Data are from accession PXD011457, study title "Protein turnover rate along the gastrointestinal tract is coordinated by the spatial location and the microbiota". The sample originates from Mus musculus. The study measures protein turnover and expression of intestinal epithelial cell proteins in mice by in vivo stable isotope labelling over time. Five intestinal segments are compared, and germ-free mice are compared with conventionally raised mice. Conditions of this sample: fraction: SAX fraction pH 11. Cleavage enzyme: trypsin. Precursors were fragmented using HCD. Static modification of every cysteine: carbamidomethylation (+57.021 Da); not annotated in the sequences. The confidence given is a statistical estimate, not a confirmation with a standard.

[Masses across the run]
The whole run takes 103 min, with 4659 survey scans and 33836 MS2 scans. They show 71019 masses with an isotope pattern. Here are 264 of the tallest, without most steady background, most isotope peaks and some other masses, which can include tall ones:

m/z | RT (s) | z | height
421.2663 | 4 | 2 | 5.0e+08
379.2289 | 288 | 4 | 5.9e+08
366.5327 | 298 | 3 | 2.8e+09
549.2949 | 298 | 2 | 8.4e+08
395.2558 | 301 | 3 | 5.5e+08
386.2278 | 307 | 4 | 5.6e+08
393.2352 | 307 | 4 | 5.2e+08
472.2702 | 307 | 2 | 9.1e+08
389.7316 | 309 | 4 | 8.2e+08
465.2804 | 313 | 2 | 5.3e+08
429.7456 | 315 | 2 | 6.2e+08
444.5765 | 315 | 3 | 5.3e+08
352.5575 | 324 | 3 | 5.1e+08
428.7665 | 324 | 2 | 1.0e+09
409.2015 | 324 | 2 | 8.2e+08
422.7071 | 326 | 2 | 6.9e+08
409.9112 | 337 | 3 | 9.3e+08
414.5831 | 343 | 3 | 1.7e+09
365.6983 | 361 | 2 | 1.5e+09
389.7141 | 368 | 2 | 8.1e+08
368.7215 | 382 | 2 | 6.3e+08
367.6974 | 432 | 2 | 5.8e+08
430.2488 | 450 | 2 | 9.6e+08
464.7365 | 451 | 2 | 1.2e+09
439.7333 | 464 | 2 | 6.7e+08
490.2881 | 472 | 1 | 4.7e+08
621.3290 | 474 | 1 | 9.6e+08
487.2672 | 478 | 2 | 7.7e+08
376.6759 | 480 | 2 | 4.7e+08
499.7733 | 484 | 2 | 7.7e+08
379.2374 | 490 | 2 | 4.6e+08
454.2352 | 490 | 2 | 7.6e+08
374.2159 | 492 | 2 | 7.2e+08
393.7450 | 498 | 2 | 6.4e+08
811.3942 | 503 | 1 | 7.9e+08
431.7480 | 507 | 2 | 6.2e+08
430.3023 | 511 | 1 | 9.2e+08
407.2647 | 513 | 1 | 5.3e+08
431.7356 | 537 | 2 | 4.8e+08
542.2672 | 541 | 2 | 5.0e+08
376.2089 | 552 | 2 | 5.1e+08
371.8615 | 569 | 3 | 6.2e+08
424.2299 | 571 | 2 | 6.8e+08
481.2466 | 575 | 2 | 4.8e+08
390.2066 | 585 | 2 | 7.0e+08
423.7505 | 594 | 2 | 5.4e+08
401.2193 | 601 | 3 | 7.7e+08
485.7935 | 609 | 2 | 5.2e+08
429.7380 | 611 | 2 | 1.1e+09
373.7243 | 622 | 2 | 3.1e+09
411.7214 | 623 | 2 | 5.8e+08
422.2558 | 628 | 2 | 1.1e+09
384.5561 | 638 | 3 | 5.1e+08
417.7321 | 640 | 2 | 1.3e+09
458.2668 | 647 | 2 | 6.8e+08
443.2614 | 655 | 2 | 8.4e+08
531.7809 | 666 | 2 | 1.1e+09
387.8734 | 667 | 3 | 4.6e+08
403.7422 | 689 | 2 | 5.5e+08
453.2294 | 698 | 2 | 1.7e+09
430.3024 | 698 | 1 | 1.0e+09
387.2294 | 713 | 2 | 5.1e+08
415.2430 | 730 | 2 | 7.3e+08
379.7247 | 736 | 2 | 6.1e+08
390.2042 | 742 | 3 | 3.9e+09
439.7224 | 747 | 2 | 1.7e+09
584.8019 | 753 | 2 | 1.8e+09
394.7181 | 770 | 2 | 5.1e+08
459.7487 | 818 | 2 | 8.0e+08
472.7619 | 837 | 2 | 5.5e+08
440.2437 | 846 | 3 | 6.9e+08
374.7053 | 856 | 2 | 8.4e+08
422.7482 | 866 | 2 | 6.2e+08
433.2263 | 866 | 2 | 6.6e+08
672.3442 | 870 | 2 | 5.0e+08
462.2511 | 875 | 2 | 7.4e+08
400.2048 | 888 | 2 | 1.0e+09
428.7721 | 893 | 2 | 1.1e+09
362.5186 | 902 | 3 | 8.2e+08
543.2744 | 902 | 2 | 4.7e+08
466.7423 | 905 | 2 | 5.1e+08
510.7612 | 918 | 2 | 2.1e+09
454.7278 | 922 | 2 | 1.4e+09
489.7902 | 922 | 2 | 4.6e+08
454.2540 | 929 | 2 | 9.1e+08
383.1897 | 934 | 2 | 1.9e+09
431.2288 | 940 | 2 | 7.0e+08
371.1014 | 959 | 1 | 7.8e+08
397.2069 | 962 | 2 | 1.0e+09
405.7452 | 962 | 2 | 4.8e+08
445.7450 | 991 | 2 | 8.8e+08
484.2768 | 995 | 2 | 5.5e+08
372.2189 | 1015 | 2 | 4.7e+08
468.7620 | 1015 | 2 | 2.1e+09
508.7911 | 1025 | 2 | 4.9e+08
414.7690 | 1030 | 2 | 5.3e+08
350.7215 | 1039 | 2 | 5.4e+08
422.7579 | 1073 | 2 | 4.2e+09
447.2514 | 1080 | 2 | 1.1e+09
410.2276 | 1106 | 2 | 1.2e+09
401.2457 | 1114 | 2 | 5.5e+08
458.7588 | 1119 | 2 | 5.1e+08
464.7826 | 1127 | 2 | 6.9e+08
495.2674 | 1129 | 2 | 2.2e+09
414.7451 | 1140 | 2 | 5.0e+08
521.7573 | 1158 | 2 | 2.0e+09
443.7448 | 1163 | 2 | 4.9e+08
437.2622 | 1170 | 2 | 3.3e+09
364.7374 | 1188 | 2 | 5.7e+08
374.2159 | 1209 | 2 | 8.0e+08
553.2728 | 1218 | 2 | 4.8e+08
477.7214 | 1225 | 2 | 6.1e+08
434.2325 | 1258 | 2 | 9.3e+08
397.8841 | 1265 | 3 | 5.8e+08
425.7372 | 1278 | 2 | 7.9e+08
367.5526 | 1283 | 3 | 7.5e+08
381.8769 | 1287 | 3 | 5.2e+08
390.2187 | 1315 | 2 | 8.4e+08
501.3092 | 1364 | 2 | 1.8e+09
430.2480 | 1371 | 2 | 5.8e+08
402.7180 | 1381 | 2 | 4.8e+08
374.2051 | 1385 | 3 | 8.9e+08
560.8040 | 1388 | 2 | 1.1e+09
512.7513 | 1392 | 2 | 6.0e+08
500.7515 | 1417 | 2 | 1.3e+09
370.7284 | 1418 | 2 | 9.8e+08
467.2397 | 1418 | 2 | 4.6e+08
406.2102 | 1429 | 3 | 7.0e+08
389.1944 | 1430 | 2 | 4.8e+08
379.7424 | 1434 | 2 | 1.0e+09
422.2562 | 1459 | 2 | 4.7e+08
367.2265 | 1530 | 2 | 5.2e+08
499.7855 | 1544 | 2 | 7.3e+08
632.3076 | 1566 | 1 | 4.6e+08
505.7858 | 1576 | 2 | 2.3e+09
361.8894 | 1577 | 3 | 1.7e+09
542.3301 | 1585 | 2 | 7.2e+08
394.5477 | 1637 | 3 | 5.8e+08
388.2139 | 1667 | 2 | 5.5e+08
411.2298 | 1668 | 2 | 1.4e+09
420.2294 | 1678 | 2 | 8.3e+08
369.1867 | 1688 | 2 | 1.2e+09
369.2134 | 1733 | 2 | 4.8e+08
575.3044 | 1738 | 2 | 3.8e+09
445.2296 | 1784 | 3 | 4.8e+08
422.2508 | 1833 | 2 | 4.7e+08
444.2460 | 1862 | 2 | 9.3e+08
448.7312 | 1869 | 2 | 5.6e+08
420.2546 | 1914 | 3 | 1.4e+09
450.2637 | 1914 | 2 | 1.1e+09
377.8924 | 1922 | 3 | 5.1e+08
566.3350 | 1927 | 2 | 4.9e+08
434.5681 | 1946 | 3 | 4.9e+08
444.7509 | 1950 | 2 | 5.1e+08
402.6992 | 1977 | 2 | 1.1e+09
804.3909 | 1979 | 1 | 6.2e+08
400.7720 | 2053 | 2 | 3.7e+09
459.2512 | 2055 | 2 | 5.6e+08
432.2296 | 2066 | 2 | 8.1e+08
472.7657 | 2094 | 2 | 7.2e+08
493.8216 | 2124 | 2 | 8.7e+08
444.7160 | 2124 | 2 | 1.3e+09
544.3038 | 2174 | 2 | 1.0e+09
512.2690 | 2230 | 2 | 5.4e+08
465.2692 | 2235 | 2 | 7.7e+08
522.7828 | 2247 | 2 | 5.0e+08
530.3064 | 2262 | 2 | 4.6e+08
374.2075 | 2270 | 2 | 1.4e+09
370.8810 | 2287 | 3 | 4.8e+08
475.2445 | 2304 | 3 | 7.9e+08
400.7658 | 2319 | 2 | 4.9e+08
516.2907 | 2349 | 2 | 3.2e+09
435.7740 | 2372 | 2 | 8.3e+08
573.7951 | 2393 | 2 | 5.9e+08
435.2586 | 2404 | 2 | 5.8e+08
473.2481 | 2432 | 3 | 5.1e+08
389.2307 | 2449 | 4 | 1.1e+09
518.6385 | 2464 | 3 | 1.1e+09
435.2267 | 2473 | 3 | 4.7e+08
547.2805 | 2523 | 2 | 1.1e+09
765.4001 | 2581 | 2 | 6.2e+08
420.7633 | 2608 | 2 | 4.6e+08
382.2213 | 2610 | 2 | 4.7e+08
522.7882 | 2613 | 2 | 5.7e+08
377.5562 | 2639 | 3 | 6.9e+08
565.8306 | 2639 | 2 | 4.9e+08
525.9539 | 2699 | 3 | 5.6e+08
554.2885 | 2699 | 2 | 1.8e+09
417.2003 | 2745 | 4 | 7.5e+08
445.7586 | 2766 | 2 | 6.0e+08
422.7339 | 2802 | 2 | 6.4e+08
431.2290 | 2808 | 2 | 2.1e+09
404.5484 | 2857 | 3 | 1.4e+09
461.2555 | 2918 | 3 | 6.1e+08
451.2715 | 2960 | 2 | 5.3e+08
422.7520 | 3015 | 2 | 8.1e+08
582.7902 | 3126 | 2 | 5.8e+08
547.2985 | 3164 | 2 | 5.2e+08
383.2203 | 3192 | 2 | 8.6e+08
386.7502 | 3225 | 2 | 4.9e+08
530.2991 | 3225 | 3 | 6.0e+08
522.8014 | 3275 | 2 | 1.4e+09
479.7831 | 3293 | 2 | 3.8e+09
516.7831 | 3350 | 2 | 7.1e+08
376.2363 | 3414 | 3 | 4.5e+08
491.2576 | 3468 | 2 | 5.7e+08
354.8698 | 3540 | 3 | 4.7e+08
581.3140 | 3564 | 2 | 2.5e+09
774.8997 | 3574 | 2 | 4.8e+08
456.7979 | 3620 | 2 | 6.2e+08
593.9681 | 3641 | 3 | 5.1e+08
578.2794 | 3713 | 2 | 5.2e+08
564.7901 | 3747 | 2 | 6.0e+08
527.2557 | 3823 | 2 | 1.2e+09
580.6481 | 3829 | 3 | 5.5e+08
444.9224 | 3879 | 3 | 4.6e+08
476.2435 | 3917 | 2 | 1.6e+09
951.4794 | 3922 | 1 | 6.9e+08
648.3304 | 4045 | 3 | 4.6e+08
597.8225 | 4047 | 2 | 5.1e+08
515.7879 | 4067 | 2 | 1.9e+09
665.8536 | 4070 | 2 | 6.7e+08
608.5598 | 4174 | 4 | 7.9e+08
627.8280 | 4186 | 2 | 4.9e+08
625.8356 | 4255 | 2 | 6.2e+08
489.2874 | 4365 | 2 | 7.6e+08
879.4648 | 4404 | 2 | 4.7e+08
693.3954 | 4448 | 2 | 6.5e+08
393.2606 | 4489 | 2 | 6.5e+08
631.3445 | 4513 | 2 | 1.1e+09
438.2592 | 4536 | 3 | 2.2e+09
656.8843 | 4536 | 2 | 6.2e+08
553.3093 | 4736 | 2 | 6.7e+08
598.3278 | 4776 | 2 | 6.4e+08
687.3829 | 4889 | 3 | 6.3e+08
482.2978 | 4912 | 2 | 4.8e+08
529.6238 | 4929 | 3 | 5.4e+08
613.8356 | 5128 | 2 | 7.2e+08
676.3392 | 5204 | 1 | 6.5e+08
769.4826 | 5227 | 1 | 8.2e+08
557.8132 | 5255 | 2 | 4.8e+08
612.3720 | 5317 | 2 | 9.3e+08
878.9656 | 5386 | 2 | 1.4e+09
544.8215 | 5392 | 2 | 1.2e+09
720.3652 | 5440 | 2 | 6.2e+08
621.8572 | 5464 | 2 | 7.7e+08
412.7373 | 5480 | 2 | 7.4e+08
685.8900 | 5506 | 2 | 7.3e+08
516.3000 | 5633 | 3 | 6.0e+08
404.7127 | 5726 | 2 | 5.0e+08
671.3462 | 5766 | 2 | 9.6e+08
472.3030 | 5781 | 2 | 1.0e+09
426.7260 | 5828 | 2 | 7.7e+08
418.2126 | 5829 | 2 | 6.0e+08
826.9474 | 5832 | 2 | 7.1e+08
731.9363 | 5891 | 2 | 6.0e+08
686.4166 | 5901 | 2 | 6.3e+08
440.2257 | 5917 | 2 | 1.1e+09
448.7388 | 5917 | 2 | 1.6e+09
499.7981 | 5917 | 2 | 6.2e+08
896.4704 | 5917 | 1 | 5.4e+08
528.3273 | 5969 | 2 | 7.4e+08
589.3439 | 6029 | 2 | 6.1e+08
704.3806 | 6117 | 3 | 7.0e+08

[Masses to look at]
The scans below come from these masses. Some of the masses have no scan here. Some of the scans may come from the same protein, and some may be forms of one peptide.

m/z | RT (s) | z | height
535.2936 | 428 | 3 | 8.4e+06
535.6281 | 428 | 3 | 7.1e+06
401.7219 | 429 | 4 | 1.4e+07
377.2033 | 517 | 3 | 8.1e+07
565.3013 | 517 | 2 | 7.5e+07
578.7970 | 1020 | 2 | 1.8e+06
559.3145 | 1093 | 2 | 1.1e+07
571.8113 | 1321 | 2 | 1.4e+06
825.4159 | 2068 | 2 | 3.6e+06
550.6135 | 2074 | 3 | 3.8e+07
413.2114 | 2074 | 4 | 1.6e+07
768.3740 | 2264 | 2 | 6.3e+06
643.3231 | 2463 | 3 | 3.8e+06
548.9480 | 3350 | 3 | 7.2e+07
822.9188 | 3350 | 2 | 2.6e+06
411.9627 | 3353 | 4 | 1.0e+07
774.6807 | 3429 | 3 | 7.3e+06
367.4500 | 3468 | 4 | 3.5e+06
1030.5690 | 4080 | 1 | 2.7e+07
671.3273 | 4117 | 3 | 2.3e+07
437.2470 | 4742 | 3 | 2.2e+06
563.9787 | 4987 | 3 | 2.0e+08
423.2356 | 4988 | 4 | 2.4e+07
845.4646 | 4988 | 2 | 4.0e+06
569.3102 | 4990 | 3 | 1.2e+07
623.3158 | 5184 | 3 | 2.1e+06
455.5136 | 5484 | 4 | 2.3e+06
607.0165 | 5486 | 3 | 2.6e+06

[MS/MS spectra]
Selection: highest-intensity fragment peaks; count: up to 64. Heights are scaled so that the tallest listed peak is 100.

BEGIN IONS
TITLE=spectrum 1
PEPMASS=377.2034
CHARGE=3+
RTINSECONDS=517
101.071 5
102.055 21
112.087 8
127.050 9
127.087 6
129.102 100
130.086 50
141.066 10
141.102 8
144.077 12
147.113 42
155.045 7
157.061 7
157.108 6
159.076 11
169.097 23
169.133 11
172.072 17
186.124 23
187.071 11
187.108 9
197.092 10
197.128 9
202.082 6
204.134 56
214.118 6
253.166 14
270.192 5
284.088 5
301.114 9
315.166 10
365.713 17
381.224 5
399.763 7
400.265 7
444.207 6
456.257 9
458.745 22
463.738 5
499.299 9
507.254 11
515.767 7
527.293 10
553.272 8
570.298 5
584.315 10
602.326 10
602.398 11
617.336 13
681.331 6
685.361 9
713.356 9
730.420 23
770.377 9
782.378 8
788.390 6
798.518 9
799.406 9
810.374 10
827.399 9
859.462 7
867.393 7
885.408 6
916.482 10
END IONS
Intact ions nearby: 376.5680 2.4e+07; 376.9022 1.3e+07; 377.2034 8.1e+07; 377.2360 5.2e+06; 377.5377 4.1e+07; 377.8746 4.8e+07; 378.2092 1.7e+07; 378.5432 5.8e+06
Fragment matches: {"147.113": "y1", "204.134": "y2", "617.336": "y5", "730.420": "y6", "365.713": "y6(2+)", "859.462": "y7", "916.482": "y8", "458.745": "y8(2+)", "515.767": "y9(2+)", "214.118": "b2", "463.738": "b8(2+)", "129.102": "y1-H2O", "130.086": "y1-NH3", "187.108": "y2-NH3", "315.166": "y3-H2O", "444.207": "y4-NH3", "507.254": "y9-NH3(2+)", "197.092": "b2-NH3", "186.124": "a2", "301.114": "internal NGE", "456.257": "internal GELR", "527.293": "internal ELRQ", "101.071": "immonium Q", "102.055": "immonium E", "112.087": "immonium R-NH3"}
Candidate sequences: {"VNGELRQEGK": "99%"}

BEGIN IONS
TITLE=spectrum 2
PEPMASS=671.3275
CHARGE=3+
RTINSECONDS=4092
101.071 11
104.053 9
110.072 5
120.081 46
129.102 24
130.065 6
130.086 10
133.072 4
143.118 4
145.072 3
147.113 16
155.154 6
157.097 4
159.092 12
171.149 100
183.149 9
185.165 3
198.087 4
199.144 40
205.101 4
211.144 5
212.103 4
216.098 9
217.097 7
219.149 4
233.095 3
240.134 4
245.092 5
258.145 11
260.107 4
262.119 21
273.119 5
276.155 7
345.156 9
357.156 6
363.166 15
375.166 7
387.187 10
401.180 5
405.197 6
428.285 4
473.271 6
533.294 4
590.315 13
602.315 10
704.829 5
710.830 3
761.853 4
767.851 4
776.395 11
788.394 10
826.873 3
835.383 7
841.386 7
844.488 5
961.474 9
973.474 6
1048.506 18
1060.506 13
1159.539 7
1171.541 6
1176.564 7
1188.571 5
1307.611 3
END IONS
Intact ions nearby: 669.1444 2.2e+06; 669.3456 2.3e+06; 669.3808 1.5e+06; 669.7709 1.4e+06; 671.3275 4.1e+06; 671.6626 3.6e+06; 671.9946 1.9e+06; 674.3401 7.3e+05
Fragment matches: no ion series assigned
Candidate sequences: unassigned

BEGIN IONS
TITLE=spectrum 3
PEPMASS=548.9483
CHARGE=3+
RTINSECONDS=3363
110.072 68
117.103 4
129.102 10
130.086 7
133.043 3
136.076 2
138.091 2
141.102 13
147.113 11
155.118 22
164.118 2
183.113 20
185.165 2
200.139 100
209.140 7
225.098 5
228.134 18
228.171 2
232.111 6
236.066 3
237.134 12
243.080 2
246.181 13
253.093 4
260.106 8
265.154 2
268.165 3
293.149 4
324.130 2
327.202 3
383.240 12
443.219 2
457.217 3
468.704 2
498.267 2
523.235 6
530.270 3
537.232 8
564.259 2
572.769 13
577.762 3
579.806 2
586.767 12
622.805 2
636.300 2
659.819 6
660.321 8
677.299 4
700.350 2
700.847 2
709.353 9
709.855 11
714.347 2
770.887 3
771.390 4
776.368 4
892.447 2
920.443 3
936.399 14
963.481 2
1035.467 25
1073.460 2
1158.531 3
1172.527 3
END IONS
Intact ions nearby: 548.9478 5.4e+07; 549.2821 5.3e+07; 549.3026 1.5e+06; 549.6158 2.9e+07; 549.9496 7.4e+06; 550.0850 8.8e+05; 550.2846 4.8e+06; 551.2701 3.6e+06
Fragment matches: {"147.113": "y1", "246.181": "y2", "383.240": "y3", "498.267": "y4", "530.270": "y9(2+)", "579.806": "y10(2+)", "659.819": "y11(2+)", "709.353": "y12(2+)", "228.134": "b2", "327.202": "b3", "129.102": "y1-H2O", "130.086": "y1-NH3", "228.171": "y2-H2O", "700.350": "y12-H2O(2+)", "700.847": "y12-NH3(2+)", "200.139": "a2", "209.140": "internal HV-CO", "225.098": "internal DH-CO", "232.111": "internal VC-CO", "237.134": "internal HV", "253.093": "internal DH", "260.106": "internal VC", "324.130": "internal ADH", "110.072": "immonium H", "133.043": "immonium C(cam)", "136.076": "immonium Y", "660.321": "y11(2+) 13C", "709.855": "y12(2+) 13C"}
Candidate sequences: {"NIVCVGRNYADHVK": "99%"}

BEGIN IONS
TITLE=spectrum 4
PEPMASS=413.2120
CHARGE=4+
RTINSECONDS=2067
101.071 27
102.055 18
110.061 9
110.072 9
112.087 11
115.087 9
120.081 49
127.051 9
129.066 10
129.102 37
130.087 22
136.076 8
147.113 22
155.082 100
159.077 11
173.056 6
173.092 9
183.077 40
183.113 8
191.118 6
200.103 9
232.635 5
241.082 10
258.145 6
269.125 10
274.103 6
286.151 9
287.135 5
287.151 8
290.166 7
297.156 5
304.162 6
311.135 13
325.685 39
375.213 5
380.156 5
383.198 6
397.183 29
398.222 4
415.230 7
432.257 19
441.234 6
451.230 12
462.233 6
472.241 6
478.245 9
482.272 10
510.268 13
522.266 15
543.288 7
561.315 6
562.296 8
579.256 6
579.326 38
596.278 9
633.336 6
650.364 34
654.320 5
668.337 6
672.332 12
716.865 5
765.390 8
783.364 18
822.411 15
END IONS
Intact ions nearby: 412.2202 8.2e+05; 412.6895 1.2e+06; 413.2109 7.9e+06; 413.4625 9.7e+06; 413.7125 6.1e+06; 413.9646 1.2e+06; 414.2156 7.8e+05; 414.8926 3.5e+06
Fragment matches: {"147.113": "y1", "432.257": "y3", "579.326": "y4", "290.166": "y4(2+)", "650.364": "y5", "325.685": "y5(2+)", "765.390": "y6", "383.198": "y6(2+)", "822.411": "y7", "462.233": "y8(2+)", "398.222": "y10(3+)", "441.234": "y11(3+)", "129.102": "y1-H2O", "130.087": "y1-NH3", "258.145": "y2-H2O", "415.230": "y3-NH3", "561.315": "y4-H2O", "562.296": "y4-NH3", "633.336": "y5-NH3", "716.865": "y12-NH3(2+)", "183.077": "b2-H2O", "311.135": "b3-H2O", "596.278": "b5-H2O", "102.055": "a1", "173.092": "a2", "159.077": "internal TG", "173.056": "internal GD", "200.103": "internal AQ", "274.103": "internal TGD", "286.151": "internal ER", "375.213": "internal AFR", "101.071": "immonium Q", "112.087": "immonium R-NH3", "120.081": "immonium F"}
Candidate sequences: {"EAQERLTGDAFREK": "99%"}

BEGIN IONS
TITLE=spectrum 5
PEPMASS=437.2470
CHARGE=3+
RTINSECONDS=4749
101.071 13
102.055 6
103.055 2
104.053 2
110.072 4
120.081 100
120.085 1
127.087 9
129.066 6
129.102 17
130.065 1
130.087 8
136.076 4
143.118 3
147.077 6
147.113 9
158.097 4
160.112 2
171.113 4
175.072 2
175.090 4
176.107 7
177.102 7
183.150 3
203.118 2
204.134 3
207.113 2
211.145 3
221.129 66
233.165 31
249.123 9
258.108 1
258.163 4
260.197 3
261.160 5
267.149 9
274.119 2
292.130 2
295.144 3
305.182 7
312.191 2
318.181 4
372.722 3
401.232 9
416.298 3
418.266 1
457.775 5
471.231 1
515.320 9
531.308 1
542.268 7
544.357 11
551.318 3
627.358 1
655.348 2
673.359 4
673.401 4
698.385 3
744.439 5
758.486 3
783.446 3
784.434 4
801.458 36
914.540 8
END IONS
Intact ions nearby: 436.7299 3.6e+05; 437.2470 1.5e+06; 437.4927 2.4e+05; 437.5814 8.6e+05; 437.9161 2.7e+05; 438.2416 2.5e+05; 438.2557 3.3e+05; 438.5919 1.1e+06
Fragment matches: {"147.113": "y1", "260.197": "y2", "416.298": "y3", "544.357": "y4", "673.401": "y5", "744.439": "y6", "372.722": "y6(2+)", "801.458": "y7", "401.232": "y7(2+)", "914.540": "y8", "457.775": "y8(2+)", "531.308": "y9(2+)", "249.123": "b2", "129.102": "y1-H2O", "130.087": "y1-NH3", "783.446": "y7-H2O", "784.434": "y7-NH3", "221.129": "a2", "129.066": "internal GA", "143.118": "internal LG-CO", "171.113": "internal LG", "233.165": "internal FL-CO", "258.108": "internal EQ", "261.160": "internal FL", "267.149": "internal FF-CO", "295.144": "internal FF", "318.181": "internal FLG", "101.071": "immonium Q", "102.055": "immonium E", "120.081": "immonium F"}
Candidate sequences: {"TFFLGAEQRLK": "99%"}

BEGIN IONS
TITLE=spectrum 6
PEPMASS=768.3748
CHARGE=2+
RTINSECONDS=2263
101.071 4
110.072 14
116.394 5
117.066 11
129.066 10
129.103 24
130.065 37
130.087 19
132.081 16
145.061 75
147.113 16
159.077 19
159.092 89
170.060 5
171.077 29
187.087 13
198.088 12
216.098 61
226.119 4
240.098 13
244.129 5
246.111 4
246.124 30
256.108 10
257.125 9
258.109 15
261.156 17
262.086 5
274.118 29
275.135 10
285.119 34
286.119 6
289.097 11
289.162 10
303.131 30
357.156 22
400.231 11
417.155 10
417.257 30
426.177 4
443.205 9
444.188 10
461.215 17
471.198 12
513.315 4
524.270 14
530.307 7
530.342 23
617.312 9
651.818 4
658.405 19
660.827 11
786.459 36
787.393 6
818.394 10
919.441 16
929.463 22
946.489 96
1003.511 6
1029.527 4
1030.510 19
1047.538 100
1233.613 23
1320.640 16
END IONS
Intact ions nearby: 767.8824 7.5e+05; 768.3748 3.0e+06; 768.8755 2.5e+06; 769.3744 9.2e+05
Fragment matches: {"147.113": "y1", "261.156": "y2", "417.257": "y3", "530.342": "y4", "658.405": "y5", "786.459": "y6", "946.489": "y7", "1047.538": "y8", "524.270": "y8(2+)", "1233.613": "y9", "617.312": "y9(2+)", "1320.640": "y10", "660.827": "y10(2+)", "145.061": "b2", "216.098": "b3", "303.131": "b4", "129.103": "y1-H2O", "130.087": "y1-NH3", "244.129": "y2-NH3", "400.231": "y3-NH3", "513.315": "y4-NH3", "929.463": "y7-NH3", "1029.527": "y8-H2O", "1030.510": "y8-NH3", "651.818": "y10-H2O(2+)", "198.088": "b3-H2O", "285.119": "b4-H2O", "471.198": "b5-H2O", "117.066": "a2", "275.135": "a4", "129.066": "internal GA", "159.077": "internal AS", "246.124": "internal SW-CO", "256.108": "internal SW-H2O", "257.125": "internal QQ", "262.086": "internal TC", "274.118": "internal SW", "289.097": "internal CQ", "417.155": "internal CQQ", "101.071": "immonium Q", "159.092": "immonium W"}
Candidate sequences: {"SGASWTCQQLRNK": "99%"}

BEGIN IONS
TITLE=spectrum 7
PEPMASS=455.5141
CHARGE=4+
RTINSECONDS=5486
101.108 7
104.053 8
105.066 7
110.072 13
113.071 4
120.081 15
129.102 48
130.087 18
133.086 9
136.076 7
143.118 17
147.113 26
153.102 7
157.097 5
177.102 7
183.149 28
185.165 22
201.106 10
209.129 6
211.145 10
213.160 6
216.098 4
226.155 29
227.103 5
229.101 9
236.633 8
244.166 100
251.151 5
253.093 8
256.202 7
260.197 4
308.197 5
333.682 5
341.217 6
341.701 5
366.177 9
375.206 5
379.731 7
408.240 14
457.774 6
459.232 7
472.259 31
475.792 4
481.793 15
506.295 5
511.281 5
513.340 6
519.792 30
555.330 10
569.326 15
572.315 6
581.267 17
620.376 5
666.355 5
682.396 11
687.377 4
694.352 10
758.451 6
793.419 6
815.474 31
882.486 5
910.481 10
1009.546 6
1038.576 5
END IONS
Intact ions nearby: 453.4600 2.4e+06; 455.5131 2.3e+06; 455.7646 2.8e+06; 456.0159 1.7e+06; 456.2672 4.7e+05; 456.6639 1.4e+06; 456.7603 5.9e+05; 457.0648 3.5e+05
Fragment matches: {"147.113": "y1", "244.166": "y2", "375.206": "y3", "472.259": "y4", "236.633": "y4(2+)", "682.396": "y6", "341.701": "y6(2+)", "226.155": "b2", "1038.576": "b9", "519.792": "b9(2+)", "569.326": "b10(2+)", "129.102": "y1-H2O", "130.087": "y1-NH3", "209.129": "b2-NH3", "105.066": "b2-NH3(2+)", "511.281": "b9-NH3(2+)", "101.108": "a1", "183.149": "internal PL-CO", "185.165": "internal LV-CO", "201.106": "internal PM-CO", "211.145": "internal PL", "213.160": "internal LV", "227.103": "internal PE", "229.101": "internal PM", "308.197": "internal PLP", "104.053": "immonium M"}
Candidate sequences: {"KPELVRSPMVPLPMPK": "99%"}
Likely also present: SQIHDIVLVGGSTRIPK, charge 4, m/z 455.77; its peaks: b2 216.098, b5 581.267, b6 694.352, y7 758.451, b7 793.419, y8 815.474

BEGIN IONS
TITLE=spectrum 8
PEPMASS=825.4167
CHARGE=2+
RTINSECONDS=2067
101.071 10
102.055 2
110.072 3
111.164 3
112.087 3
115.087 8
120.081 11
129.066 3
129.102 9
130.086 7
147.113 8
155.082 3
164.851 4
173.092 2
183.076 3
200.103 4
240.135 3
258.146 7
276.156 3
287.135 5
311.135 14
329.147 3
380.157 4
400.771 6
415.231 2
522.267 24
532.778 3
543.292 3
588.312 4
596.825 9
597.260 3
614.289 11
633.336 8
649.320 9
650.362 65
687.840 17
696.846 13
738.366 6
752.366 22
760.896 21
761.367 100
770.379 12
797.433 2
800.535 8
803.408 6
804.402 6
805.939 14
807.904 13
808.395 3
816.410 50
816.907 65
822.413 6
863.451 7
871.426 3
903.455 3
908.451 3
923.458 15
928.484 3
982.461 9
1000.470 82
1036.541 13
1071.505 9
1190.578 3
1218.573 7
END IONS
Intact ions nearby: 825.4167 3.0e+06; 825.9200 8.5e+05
Same neutral mass as scan 4, in a different charge state and at about the same time. Shared peaks include scan 4's y1, y5 and y7.
Fragment matches: {"147.113": "y1", "276.156": "y2", "650.362": "y5", "822.413": "y7", "923.458": "y8", "1036.541": "y9", "596.825": "y10(2+)", "760.896": "y13(2+)", "329.147": "b3", "614.289": "b5", "1000.470": "b9", "1071.505": "b10", "1218.573": "b11", "687.840": "b12(2+)", "752.366": "b13(2+)", "129.102": "y1-H2O", "130.086": "y1-NH3", "258.146": "y2-H2O", "415.231": "y3-NH3", "633.336": "y5-NH3", "804.402": "y7-H2O", "588.312": "y10-NH3(2+)", "183.076": "b2-H2O", "311.135": "b3-H2O", "597.260": "b5-NH3", "982.461": "b9-H2O", "102.055": "a1", "173.092": "a2", "1190.578": "a11", "816.410": "p-H2O(2+)", "816.907": "p-NH3(2+)", "200.103": "internal AQ", "101.071": "immonium Q", "112.087": "immonium R-NH3", "120.081": "immonium F"}
Candidate sequences: {"EAQERLTGDAFREK": "99%"}

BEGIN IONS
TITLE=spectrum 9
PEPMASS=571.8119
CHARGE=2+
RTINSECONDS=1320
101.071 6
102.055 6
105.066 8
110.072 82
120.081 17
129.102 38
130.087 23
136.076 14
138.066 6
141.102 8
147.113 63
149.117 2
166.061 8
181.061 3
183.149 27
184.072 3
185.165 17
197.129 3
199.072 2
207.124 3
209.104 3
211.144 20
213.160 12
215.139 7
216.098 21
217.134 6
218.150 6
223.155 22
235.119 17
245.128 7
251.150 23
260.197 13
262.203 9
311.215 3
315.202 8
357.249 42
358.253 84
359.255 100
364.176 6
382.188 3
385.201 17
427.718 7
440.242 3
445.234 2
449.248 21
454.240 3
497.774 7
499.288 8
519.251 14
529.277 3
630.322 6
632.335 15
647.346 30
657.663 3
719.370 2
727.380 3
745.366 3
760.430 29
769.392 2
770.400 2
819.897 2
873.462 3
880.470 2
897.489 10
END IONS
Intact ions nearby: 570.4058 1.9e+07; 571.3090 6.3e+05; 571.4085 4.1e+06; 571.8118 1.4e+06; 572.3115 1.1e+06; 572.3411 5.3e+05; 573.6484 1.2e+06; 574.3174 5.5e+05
Fragment matches: {"147.113": "y1", "647.346": "y5", "760.430": "y6", "897.489": "y7", "449.248": "y7(2+)", "497.774": "y8(2+)", "245.128": "b2", "382.188": "b3", "129.102": "y1-H2O", "130.087": "y1-NH3", "630.322": "y5-NH3", "880.470": "y7-NH3", "440.242": "y7-H2O(2+)", "364.176": "b3-H2O", "217.134": "a2", "101.071": "immonium Q", "102.055": "immonium E", "110.072": "immonium H", "120.081": "immonium F"}
Candidate sequences: {"FPHLSQERK isolated at M+1": "99%"}

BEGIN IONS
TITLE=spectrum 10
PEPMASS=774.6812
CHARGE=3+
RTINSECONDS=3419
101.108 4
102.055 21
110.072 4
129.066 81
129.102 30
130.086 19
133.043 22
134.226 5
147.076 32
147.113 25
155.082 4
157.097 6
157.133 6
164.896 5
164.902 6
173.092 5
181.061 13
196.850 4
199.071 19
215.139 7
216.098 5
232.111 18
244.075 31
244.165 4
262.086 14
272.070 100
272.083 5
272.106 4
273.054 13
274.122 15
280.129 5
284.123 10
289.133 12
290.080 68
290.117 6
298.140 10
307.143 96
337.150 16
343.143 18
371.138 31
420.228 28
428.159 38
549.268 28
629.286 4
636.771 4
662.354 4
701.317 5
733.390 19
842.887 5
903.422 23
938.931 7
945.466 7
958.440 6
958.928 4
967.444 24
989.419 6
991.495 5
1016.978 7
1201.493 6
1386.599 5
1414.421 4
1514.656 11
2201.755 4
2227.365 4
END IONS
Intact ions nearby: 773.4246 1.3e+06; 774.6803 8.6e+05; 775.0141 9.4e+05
Fragment matches: {"147.113": "y1", "307.143": "y2", "420.228": "y3", "549.268": "y4", "662.354": "y5", "733.390": "y6", "945.466": "y8", "903.422": "y15(2+)", "938.931": "y16(2+)", "967.444": "y17(2+)", "1016.978": "y18(2+)", "290.080": "b2", "129.102": "y1-H2O", "130.086": "y1-NH3", "289.133": "y2-H2O", "290.117": "y2-NH3", "958.440": "y17-H2O(2+)", "958.928": "y17-NH3(2+)", "272.070": "b2-H2O", "371.138": "b3-H2O", "428.159": "b4-H2O", "102.055": "a1", "262.086": "a2", "129.066": "internal GA", "157.097": "internal VG", "216.098": "internal GAS", "274.122": "internal LC", "284.123": "internal PDA", "101.108": "immonium K", "133.043": "immonium C(cam)"}
Candidate sequences: {"ECVGASNQNCRTPDAIELCK": "99%"}

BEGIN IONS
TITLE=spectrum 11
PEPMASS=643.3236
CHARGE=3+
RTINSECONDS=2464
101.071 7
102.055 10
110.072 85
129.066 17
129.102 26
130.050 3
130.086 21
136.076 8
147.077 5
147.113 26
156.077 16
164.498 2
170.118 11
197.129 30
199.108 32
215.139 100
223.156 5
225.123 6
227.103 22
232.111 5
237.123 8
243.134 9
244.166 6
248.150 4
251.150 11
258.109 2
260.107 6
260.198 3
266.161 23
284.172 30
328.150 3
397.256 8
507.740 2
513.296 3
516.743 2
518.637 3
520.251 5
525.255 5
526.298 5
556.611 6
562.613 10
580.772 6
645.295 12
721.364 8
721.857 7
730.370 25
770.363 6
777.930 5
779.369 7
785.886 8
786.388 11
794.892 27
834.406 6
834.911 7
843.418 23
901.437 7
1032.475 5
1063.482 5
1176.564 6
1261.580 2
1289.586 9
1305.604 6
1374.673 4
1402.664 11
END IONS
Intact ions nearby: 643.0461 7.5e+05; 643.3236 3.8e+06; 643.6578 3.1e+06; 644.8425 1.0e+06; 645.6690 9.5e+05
Fragment matches: {"147.113": "y1", "284.172": "y2", "397.256": "y3", "526.298": "y4", "730.370": "y12(2+)", "794.892": "y13(2+)", "843.418": "y14(2+)", "562.613": "y14(3+)", "243.134": "b2", "1402.664": "b12", "129.102": "y1-H2O", "130.086": "y1-NH3", "266.161": "y2-H2O", "721.364": "y12-H2O(2+)", "721.857": "y12-NH3(2+)", "785.886": "y13-H2O(2+)", "834.406": "y14-H2O(2+)", "834.911": "y14-NH3(2+)", "225.123": "b2-H2O", "102.055": "a1", "215.139": "a2", "1374.673": "a12", "199.108": "internal PE-CO", "223.156": "internal LH-CO", "227.103": "internal PE", "232.111": "internal QM-CO", "251.150": "internal LH", "258.109": "internal QE", "260.107": "internal QM", "328.150": "internal PET", "101.071": "immonium Q", "110.072": "immonium H", "786.388": "y13-H2O(2+) 13C"}
Candidate sequences: {"EIPETTRTSQMQELHK": "90%"}

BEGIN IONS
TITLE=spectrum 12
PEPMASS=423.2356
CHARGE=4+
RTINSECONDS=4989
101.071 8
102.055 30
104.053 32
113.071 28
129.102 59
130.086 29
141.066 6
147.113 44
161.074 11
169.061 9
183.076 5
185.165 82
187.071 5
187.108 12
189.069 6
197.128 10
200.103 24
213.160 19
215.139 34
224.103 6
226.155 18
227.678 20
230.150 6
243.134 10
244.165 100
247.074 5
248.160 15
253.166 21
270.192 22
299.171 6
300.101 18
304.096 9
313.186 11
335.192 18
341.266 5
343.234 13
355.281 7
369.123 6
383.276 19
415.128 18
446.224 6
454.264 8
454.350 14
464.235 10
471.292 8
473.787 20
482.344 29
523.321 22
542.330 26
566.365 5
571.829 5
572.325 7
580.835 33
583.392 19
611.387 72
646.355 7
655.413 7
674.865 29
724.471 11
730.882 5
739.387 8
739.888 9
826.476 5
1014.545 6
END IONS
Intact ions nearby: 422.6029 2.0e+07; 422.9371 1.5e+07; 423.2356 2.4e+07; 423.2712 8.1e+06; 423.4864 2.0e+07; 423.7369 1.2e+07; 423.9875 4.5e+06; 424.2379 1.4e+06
Fragment matches: {"147.113": "y1", "248.160": "y2", "335.192": "y3", "464.235": "y4", "473.787": "y8(2+)", "523.321": "y9(2+)", "580.835": "y10(2+)", "646.355": "y11(2+)", "674.865": "y12(2+)", "739.387": "y13(2+)", "213.160": "b2", "129.102": "y1-H2O", "130.086": "y1-NH3", "230.150": "y2-H2O", "446.224": "y4-H2O", "571.829": "y10-H2O(2+)", "572.325": "y10-NH3(2+)", "185.165": "a2", "304.096": "internal GMD", "102.055": "immonium E", "104.053": "immonium M", "739.888": "y13(2+) 13C"}
Candidate sequences: {"VLEGMDVVRKVESTK": "99%"}
Likely also present: LRLVEIAQVPK, charge 3, m/z 422.60; its peaks: y2 244.165, b2 270.192, y3 343.234, b3 383.276, y4 471.292, b4 482.344, y5 542.330, b5 611.387, y6 655.413, b6 724.471

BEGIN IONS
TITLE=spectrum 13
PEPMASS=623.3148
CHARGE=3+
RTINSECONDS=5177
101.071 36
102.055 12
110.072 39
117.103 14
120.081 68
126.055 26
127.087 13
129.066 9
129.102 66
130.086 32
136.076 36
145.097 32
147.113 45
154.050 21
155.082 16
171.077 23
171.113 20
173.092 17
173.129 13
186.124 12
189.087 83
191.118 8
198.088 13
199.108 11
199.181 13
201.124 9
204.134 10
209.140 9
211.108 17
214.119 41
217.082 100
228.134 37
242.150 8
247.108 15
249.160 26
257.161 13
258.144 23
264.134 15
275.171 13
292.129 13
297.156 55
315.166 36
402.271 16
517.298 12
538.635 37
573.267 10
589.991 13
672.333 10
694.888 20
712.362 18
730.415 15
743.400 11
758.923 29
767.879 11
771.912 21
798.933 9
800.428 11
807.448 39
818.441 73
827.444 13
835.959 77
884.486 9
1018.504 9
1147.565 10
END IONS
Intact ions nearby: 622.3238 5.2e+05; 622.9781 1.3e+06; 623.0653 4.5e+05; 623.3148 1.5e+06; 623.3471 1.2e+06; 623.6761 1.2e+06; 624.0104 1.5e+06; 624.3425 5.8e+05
Fragment matches: {"147.113": "y1", "275.171": "y2", "1018.504": "y8", "217.082": "b2", "129.102": "y1-H2O", "130.086": "y1-NH3", "257.161": "y2-H2O", "258.144": "y2-NH3", "189.087": "a2", "101.071": "immonium Q", "102.055": "immonium E", "136.076": "immonium Y"}
Candidate sequences: {"SEVQYIQEARNCLQK isolated at M+2": "85%"}

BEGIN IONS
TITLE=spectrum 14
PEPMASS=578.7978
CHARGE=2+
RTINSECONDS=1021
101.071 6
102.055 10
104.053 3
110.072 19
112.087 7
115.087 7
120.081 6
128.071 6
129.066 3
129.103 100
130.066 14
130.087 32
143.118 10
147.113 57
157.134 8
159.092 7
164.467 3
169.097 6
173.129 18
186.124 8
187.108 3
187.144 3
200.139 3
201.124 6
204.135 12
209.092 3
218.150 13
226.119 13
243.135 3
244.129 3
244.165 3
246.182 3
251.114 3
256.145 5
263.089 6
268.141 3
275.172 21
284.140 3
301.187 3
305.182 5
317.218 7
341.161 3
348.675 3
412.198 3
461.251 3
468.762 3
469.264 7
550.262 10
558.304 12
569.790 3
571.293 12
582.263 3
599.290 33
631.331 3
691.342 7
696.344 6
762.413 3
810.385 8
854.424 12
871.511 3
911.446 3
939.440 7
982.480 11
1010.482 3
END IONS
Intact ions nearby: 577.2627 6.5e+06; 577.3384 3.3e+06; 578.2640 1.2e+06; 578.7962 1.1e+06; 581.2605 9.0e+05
Fragment matches: {"147.113": "y1", "218.150": "y2", "275.172": "y3", "461.251": "y4", "558.304": "y5", "599.290": "b6", "696.344": "b7", "348.675": "b7(2+)", "939.440": "b9", "1010.482": "b10", "129.103": "y1-H2O", "130.087": "y1-NH3", "200.139": "y2-H2O", "201.124": "y2-NH3", "854.424": "y9-H2O", "268.141": "b2-NH3", "582.263": "b6-NH3", "101.071": "a1", "571.293": "a6", "911.446": "a9", "982.480": "a10", "569.790": "p-H2O(2+)", "341.161": "internal PWG", "412.198": "internal PWGA", "102.055": "immonium E", "112.087": "immonium R-NH3", "159.092": "immonium W"}
Candidate sequences: {"QRAGGEPWGAK": "99%"}

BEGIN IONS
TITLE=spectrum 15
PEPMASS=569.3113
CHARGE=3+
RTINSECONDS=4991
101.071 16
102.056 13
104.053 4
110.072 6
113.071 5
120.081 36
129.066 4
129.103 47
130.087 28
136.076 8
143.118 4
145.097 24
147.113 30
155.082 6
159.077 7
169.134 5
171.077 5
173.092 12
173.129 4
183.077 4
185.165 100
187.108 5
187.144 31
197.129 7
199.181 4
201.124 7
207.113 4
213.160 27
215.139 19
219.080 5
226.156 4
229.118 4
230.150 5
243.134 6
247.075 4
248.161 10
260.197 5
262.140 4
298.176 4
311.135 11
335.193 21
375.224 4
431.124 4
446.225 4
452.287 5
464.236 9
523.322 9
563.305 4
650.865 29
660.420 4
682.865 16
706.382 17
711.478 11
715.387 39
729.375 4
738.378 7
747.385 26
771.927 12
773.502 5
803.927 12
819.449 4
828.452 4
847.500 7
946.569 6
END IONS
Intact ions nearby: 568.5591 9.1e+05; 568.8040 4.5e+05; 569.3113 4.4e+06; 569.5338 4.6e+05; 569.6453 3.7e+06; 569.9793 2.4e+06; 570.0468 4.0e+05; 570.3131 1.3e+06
Relative to scan 12, this peptide measures about 16.00 Da heavier. Recurring here: scan 12's b2, y1, y2, y3, y4 and y9(2+). Shifted by that mass, divided by the ion's charge: scan 12's y12(2+) to 682.865, y13(2+) to 747.385.
Fragment matches: {"147.113": "y1", "248.161": "y2", "335.193": "y3", "464.236": "y4", "563.305": "y5", "847.500": "y7", "946.569": "y8", "523.322": "y9(2+)", "682.865": "y12(2+)", "747.385": "y13(2+)", "803.927": "y14(2+)", "213.160": "b2", "129.103": "y1-H2O", "130.087": "y1-NH3", "230.150": "y2-H2O", "446.225": "y4-H2O", "650.865": "y12-CH4SO(2+)", "715.387": "y13-CH4SO(2+)", "738.378": "y13-H2O(2+)", "771.927": "y14-CH4SO(2+)", "185.165": "a2", "201.124": "internal VE-CO", "215.139": "internal LE-CO", "229.118": "internal VE", "243.134": "internal LE", "102.056": "immonium E", "104.053": "immonium M"}
Candidate sequences: {"VLEGM(ox)DVVRKVESTK": "99%"}

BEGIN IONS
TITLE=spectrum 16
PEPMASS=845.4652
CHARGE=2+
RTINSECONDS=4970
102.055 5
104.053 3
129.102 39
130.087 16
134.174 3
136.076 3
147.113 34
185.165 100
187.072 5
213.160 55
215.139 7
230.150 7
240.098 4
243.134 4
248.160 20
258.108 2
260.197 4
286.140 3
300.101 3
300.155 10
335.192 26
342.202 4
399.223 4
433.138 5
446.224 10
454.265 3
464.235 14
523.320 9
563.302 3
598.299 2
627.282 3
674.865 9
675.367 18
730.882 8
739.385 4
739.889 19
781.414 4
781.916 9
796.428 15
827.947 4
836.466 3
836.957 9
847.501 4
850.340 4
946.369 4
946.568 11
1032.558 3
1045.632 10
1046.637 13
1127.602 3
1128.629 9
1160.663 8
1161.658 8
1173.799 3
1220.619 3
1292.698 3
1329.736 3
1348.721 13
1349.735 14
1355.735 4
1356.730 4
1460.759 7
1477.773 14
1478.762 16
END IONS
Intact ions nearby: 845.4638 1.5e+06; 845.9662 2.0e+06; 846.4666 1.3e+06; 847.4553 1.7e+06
The same neutral mass as scan 12, in a different charge state and at about the same time. The peaks in common include scan 12's b2, y1, y2, y3, y4, y9(2+), y12(2+) and y13(2+).
Fragment matches: {"147.113": "y1", "248.160": "y2", "335.192": "y3", "464.235": "y4", "563.302": "y5", "847.501": "y7", "946.568": "y8", "1045.632": "y9", "523.320": "y9(2+)", "1160.663": "y10", "1348.721": "y12", "674.865": "y12(2+)", "1477.773": "y13", "739.385": "y13(2+)", "213.160": "b2", "342.202": "b3", "399.223": "b4", "1355.735": "b12", "129.102": "y1-H2O", "130.087": "y1-NH3", "230.150": "y2-H2O", "446.224": "y4-H2O", "627.282": "b6-H2O", "185.165": "a2", "836.957": "p-NH3(2+)", "187.072": "internal EG", "215.139": "internal LE-CO", "243.134": "internal LE", "300.155": "internal LEG", "433.138": "internal EGMD", "102.055": "immonium E", "104.053": "immonium M", "1161.658": "y10 13C", "1349.735": "y12 13C", "1356.730": "b12 13C"}
Candidate sequences: {"VLEGMDVVRKVESTK": "99%"}

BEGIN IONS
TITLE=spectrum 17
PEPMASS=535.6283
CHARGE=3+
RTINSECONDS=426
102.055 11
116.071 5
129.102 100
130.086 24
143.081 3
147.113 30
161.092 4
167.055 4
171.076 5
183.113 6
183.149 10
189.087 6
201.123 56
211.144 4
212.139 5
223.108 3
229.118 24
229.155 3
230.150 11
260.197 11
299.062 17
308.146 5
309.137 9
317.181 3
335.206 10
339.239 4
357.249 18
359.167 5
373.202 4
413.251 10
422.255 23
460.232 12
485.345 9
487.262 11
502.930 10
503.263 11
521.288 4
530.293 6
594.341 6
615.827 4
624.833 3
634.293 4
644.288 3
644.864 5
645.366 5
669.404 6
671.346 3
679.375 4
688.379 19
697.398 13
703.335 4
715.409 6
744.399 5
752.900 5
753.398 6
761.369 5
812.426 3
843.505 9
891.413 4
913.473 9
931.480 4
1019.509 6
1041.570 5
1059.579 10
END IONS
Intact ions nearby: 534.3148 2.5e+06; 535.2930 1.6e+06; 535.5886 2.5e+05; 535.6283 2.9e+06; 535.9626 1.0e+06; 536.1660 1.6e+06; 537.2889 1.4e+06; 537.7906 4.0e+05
Fragment matches: {"147.113": "y1", "260.197": "y2", "357.249": "y3", "485.345": "y4", "843.505": "y7", "422.255": "y7(2+)", "1059.579": "y9", "530.293": "y9(2+)", "594.341": "y10(2+)", "644.864": "y11(2+)", "688.379": "y12(2+)", "752.900": "y13(2+)", "229.118": "b2", "761.369": "b7", "129.102": "y1-H2O", "130.086": "y1-NH3", "339.239": "y3-H2O", "413.251": "y7-H2O(2+)", "1041.570": "y9-H2O", "521.288": "y9-H2O(2+)", "679.375": "y12-H2O(2+)", "201.123": "a2", "161.092": "internal ST-CO", "171.076": "internal ST-H2O", "183.149": "internal PL-CO", "189.087": "internal ST", "211.144": "internal PL", "212.139": "internal TK-H2O", "230.150": "internal TK", "317.181": "internal STK", "359.167": "internal DSR", "487.262": "internal SRDK", "102.055": "immonium E", "645.366": "y11(2+) 13C", "753.398": "y13(2+) 13C"}
Candidate sequences: {"VESTKTDSRDKPLK isolated at M+1": "99%"}

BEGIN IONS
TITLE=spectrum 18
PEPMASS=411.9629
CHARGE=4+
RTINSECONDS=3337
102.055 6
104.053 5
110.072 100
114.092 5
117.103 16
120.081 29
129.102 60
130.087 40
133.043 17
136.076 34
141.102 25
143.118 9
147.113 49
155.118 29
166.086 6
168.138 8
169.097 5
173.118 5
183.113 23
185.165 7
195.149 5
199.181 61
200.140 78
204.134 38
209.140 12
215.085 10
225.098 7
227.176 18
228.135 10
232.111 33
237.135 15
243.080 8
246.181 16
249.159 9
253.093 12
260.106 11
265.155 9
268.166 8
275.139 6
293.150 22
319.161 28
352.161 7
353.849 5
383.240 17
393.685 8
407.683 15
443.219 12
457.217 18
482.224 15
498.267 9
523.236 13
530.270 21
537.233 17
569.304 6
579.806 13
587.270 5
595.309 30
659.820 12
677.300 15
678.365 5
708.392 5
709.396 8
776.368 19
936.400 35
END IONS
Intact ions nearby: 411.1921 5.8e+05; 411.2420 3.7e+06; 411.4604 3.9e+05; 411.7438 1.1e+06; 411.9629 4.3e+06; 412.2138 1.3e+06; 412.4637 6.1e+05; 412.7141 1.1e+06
Same neutral mass as scan 3, at another charge and at about the same time. Shared peaks include that scan's b2, y1, y2, y3, y4, y9(2+), y10(2+) and y11(2+).
Fragment matches: {"147.113": "y1", "246.181": "y2", "383.240": "y3", "498.267": "y4", "569.304": "y5", "530.270": "y9(2+)", "353.849": "y9(3+)", "579.806": "y10(2+)", "659.820": "y11(2+)", "228.135": "b2", "129.102": "y1-H2O", "130.087": "y1-NH3", "200.140": "a2", "352.161": "internal DHV", "110.072": "immonium H", "133.043": "immonium C(cam)", "136.076": "immonium Y"}
Candidate sequences: {"NIVCVGRNYADHVK": "99%"}

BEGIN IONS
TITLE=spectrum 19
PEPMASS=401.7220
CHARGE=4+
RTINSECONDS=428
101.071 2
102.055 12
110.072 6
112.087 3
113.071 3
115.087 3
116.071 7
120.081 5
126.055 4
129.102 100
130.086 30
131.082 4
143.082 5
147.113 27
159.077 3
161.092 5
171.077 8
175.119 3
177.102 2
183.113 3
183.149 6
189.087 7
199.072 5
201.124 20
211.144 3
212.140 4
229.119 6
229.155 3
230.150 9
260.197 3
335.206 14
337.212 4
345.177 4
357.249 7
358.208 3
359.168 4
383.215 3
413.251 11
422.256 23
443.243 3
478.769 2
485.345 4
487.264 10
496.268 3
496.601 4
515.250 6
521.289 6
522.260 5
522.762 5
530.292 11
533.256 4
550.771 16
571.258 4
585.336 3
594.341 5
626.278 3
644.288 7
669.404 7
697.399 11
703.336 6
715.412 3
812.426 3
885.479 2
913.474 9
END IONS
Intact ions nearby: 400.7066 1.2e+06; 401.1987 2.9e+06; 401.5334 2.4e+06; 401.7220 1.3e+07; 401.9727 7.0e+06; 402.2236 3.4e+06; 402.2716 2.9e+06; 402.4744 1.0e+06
Fragment matches: {"147.113": "y1", "260.197": "y2", "357.249": "y3", "485.345": "y4", "422.256": "y7(2+)", "530.292": "y9(2+)", "594.341": "y10(2+)", "229.119": "b2", "129.102": "y1-H2O", "130.086": "y1-NH3", "413.251": "y7-H2O(2+)", "521.289": "y9-H2O(2+)", "585.336": "y10-H2O(2+)", "201.124": "a2", "345.177": "internal KTD", "359.168": "internal DSR", "487.264": "internal SRDK", "102.055": "immonium E", "112.087": "immonium R-NH3"}
Candidate sequences: {"VESTKTDSRDKPLK": "99%"}

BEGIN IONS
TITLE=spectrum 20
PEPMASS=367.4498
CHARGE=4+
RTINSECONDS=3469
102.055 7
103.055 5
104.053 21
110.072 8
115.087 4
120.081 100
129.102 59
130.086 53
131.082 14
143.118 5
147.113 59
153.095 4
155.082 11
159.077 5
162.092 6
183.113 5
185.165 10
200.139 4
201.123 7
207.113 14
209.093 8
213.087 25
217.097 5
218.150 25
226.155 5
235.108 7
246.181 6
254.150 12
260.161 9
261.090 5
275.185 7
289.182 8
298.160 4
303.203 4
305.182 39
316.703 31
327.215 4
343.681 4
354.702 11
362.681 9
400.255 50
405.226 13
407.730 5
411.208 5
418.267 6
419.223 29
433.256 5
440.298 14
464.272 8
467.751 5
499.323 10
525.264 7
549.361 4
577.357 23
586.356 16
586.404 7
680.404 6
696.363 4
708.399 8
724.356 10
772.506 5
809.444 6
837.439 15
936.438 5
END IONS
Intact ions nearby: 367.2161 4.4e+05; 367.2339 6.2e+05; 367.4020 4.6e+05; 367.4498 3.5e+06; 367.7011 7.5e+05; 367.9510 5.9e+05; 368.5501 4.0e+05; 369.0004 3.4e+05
Fragment matches: {"147.113": "y1", "218.150": "y2", "305.182": "y3", "153.095": "y3(2+)", "418.267": "y4", "440.298": "b4", "577.357": "b5", "289.182": "b5(2+)", "708.399": "b6", "354.702": "b6(2+)", "837.439": "b7", "419.223": "b7(2+)", "467.751": "b8(2+)", "525.264": "b9(2+)", "129.102": "y1-H2O", "130.086": "y1-NH3", "200.139": "y2-H2O", "201.123": "y2-NH3", "400.255": "y4-H2O", "143.118": "a2", "549.361": "a5", "680.404": "a6", "809.444": "a7", "131.082": "internal SA-CO", "159.077": "internal SA", "213.087": "internal PD", "261.090": "internal ME", "327.215": "internal GLR", "464.272": "internal GLRH", "102.055": "immonium E", "104.053": "immonium M", "110.072": "immonium H"}
Candidate sequences: {"LGLRHMEPDLSAK": "99%"}

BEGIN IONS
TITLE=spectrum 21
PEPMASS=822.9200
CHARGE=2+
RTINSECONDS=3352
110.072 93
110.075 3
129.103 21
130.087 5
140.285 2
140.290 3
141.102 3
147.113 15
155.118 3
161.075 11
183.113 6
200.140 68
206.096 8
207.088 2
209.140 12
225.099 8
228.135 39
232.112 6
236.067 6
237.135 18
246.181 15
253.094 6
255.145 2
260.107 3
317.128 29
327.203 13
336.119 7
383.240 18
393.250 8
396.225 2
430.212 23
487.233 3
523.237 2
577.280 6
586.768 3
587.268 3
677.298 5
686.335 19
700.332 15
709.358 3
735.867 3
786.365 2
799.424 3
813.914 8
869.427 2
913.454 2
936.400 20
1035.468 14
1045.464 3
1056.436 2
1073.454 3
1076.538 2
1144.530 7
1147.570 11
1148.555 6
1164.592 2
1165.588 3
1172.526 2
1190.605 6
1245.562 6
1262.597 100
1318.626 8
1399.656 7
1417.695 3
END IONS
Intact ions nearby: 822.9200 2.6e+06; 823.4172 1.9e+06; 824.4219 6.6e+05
The same neutral mass as scan 3, in a different charge state and at about the same time. Shared peaks include scan 3's b2, b3, y1, y2, y3 and y12(2+).
Fragment matches: {"147.113": "y1", "246.181": "y2", "383.240": "y3", "1318.626": "y11", "1417.695": "y12", "709.358": "y12(2+)", "228.135": "b2", "327.203": "b3", "487.233": "b4", "799.424": "b7", "1076.538": "b9", "1147.570": "b10", "1262.597": "b11", "1399.656": "b12", "700.332": "b12(2+)", "129.103": "y1-H2O", "130.087": "y1-NH3", "1245.562": "b11-NH3", "200.140": "a2", "813.914": "p-H2O(2+)", "209.140": "internal HV-CO", "225.099": "internal DH-CO", "232.112": "internal VC-CO", "237.135": "internal HV", "253.094": "internal DH", "260.107": "internal VC", "317.128": "internal CVG", "110.072": "immonium H"}
Candidate sequences: {"NIVCVGRNYADHVK": "99%"}

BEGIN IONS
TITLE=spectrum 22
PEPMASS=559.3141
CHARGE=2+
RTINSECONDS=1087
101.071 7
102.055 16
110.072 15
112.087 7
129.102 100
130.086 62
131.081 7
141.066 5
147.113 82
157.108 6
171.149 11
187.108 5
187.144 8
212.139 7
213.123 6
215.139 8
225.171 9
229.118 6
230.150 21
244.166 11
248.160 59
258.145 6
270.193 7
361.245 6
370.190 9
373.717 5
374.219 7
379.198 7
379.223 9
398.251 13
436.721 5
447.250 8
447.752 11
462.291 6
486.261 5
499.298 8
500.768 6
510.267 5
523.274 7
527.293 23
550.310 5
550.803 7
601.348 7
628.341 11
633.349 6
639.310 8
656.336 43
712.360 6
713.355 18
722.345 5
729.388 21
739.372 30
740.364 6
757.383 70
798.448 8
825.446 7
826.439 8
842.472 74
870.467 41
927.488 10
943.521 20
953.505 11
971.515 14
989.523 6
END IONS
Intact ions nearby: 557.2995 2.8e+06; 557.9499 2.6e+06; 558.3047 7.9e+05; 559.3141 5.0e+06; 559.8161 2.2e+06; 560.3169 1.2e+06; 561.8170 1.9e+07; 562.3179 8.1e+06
Fragment matches: {"147.113": "y1", "248.160": "y2", "361.245": "y3", "462.291": "y4", "270.193": "b2", "398.251": "b3", "527.293": "b4", "656.336": "b5", "757.383": "b6", "379.198": "b6(2+)", "870.467": "b7", "971.515": "b8", "486.261": "b8(2+)", "129.102": "y1-H2O", "130.086": "y1-NH3", "230.150": "y2-H2O", "510.267": "b4-NH3", "639.310": "b5-NH3", "739.372": "b6-H2O", "740.364": "b6-NH3", "370.190": "b6-H2O(2+)", "953.505": "b8-H2O", "499.298": "a4", "628.341": "a5", "729.388": "a6", "842.472": "a7", "943.521": "a8", "550.310": "p-H2O(2+)", "550.803": "p-NH3(2+)", "187.144": "internal TL-CO", "215.139": "internal TL", "101.071": "immonium Q", "102.055": "immonium E", "112.087": "immonium R-NH3"}
Candidate sequences: {"RLQEETLTK": "99%"}

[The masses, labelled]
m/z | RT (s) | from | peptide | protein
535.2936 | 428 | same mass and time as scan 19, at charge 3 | VESTKTDSRDKPLK | Ppib
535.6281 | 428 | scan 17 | VESTKTDSRDKPLK isolated at M+1 | Ppib
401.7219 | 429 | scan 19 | VESTKTDSRDKPLK | Ppib
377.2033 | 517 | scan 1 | VNGELRQEGK | Fahd1
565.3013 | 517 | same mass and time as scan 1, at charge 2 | VNGELRQEGK | Fahd1
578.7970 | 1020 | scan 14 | QRAGGEPWGAK | Ccar2
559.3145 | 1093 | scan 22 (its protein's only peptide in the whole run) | RLQEETLTK | Khdrbs3 (rests on one peptide)
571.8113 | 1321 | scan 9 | FPHLSQERK isolated at M+1 | Mrpl47
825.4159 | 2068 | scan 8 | EAQERLTGDAFREK | Txndc12
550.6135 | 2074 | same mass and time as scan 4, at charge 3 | EAQERLTGDAFREK | Txndc12
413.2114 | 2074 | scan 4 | EAQERLTGDAFREK | Txndc12
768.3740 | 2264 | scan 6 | SGASWTCQQLRNK | Mrpl47
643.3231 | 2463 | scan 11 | EIPETTRTSQMQELHK | Prpf4
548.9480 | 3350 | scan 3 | NIVCVGRNYADHVK | Fahd1
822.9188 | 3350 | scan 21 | NIVCVGRNYADHVK | Fahd1
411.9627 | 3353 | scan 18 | NIVCVGRNYADHVK | Fahd1
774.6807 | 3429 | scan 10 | ECVGASNQNCRTPDAIELCK | Slc33a1
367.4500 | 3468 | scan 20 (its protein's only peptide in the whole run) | LGLRHMEPDLSAK | Ecsit (rests on one peptide)
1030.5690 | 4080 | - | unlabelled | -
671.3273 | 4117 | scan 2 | unlabelled | -
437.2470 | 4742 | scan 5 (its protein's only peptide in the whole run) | TFFLGAEQRLK | Galnt10 (rests on one peptide)
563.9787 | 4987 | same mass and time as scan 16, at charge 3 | VLEGMDVVRKVESTK | Ppib
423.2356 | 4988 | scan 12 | VLEGMDVVRKVESTK | Ppib
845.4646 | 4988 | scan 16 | VLEGMDVVRKVESTK | Ppib
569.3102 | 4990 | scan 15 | VLEGM(ox)DVVRKVESTK | Ppib
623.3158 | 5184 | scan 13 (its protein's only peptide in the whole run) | SEVQYIQEARNCLQK isolated at M+2 | Tuft1 (rests on one peptide)
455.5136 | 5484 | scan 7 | KPELVRSPMVPLPMPK | Crat
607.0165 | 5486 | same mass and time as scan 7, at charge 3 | KPELVRSPMVPLPMPK | Crat

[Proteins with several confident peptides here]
- Scans 1, 3, 18 and 21: 2 peptides of Oxaloacetate tautomerase FAHD1, mitochondrial (Fahd1, Q8R0F8). These scans cover residues 16-29 and 149-158 of its 221 residues.
- Scans 6 and 9: 2 peptides of Large ribosomal subunit protein uL29m (Mrpl47, Q8K2Y7). These scans cover residues 83-95 and 240-248 of its 252 residues.
- Scans 12, 15, 16, 17 and 19: 2 peptides of Peptidyl-prolyl cis-trans isomerase B (Ppib, P24369). These scans cover residues 172-195 of its 216 residues.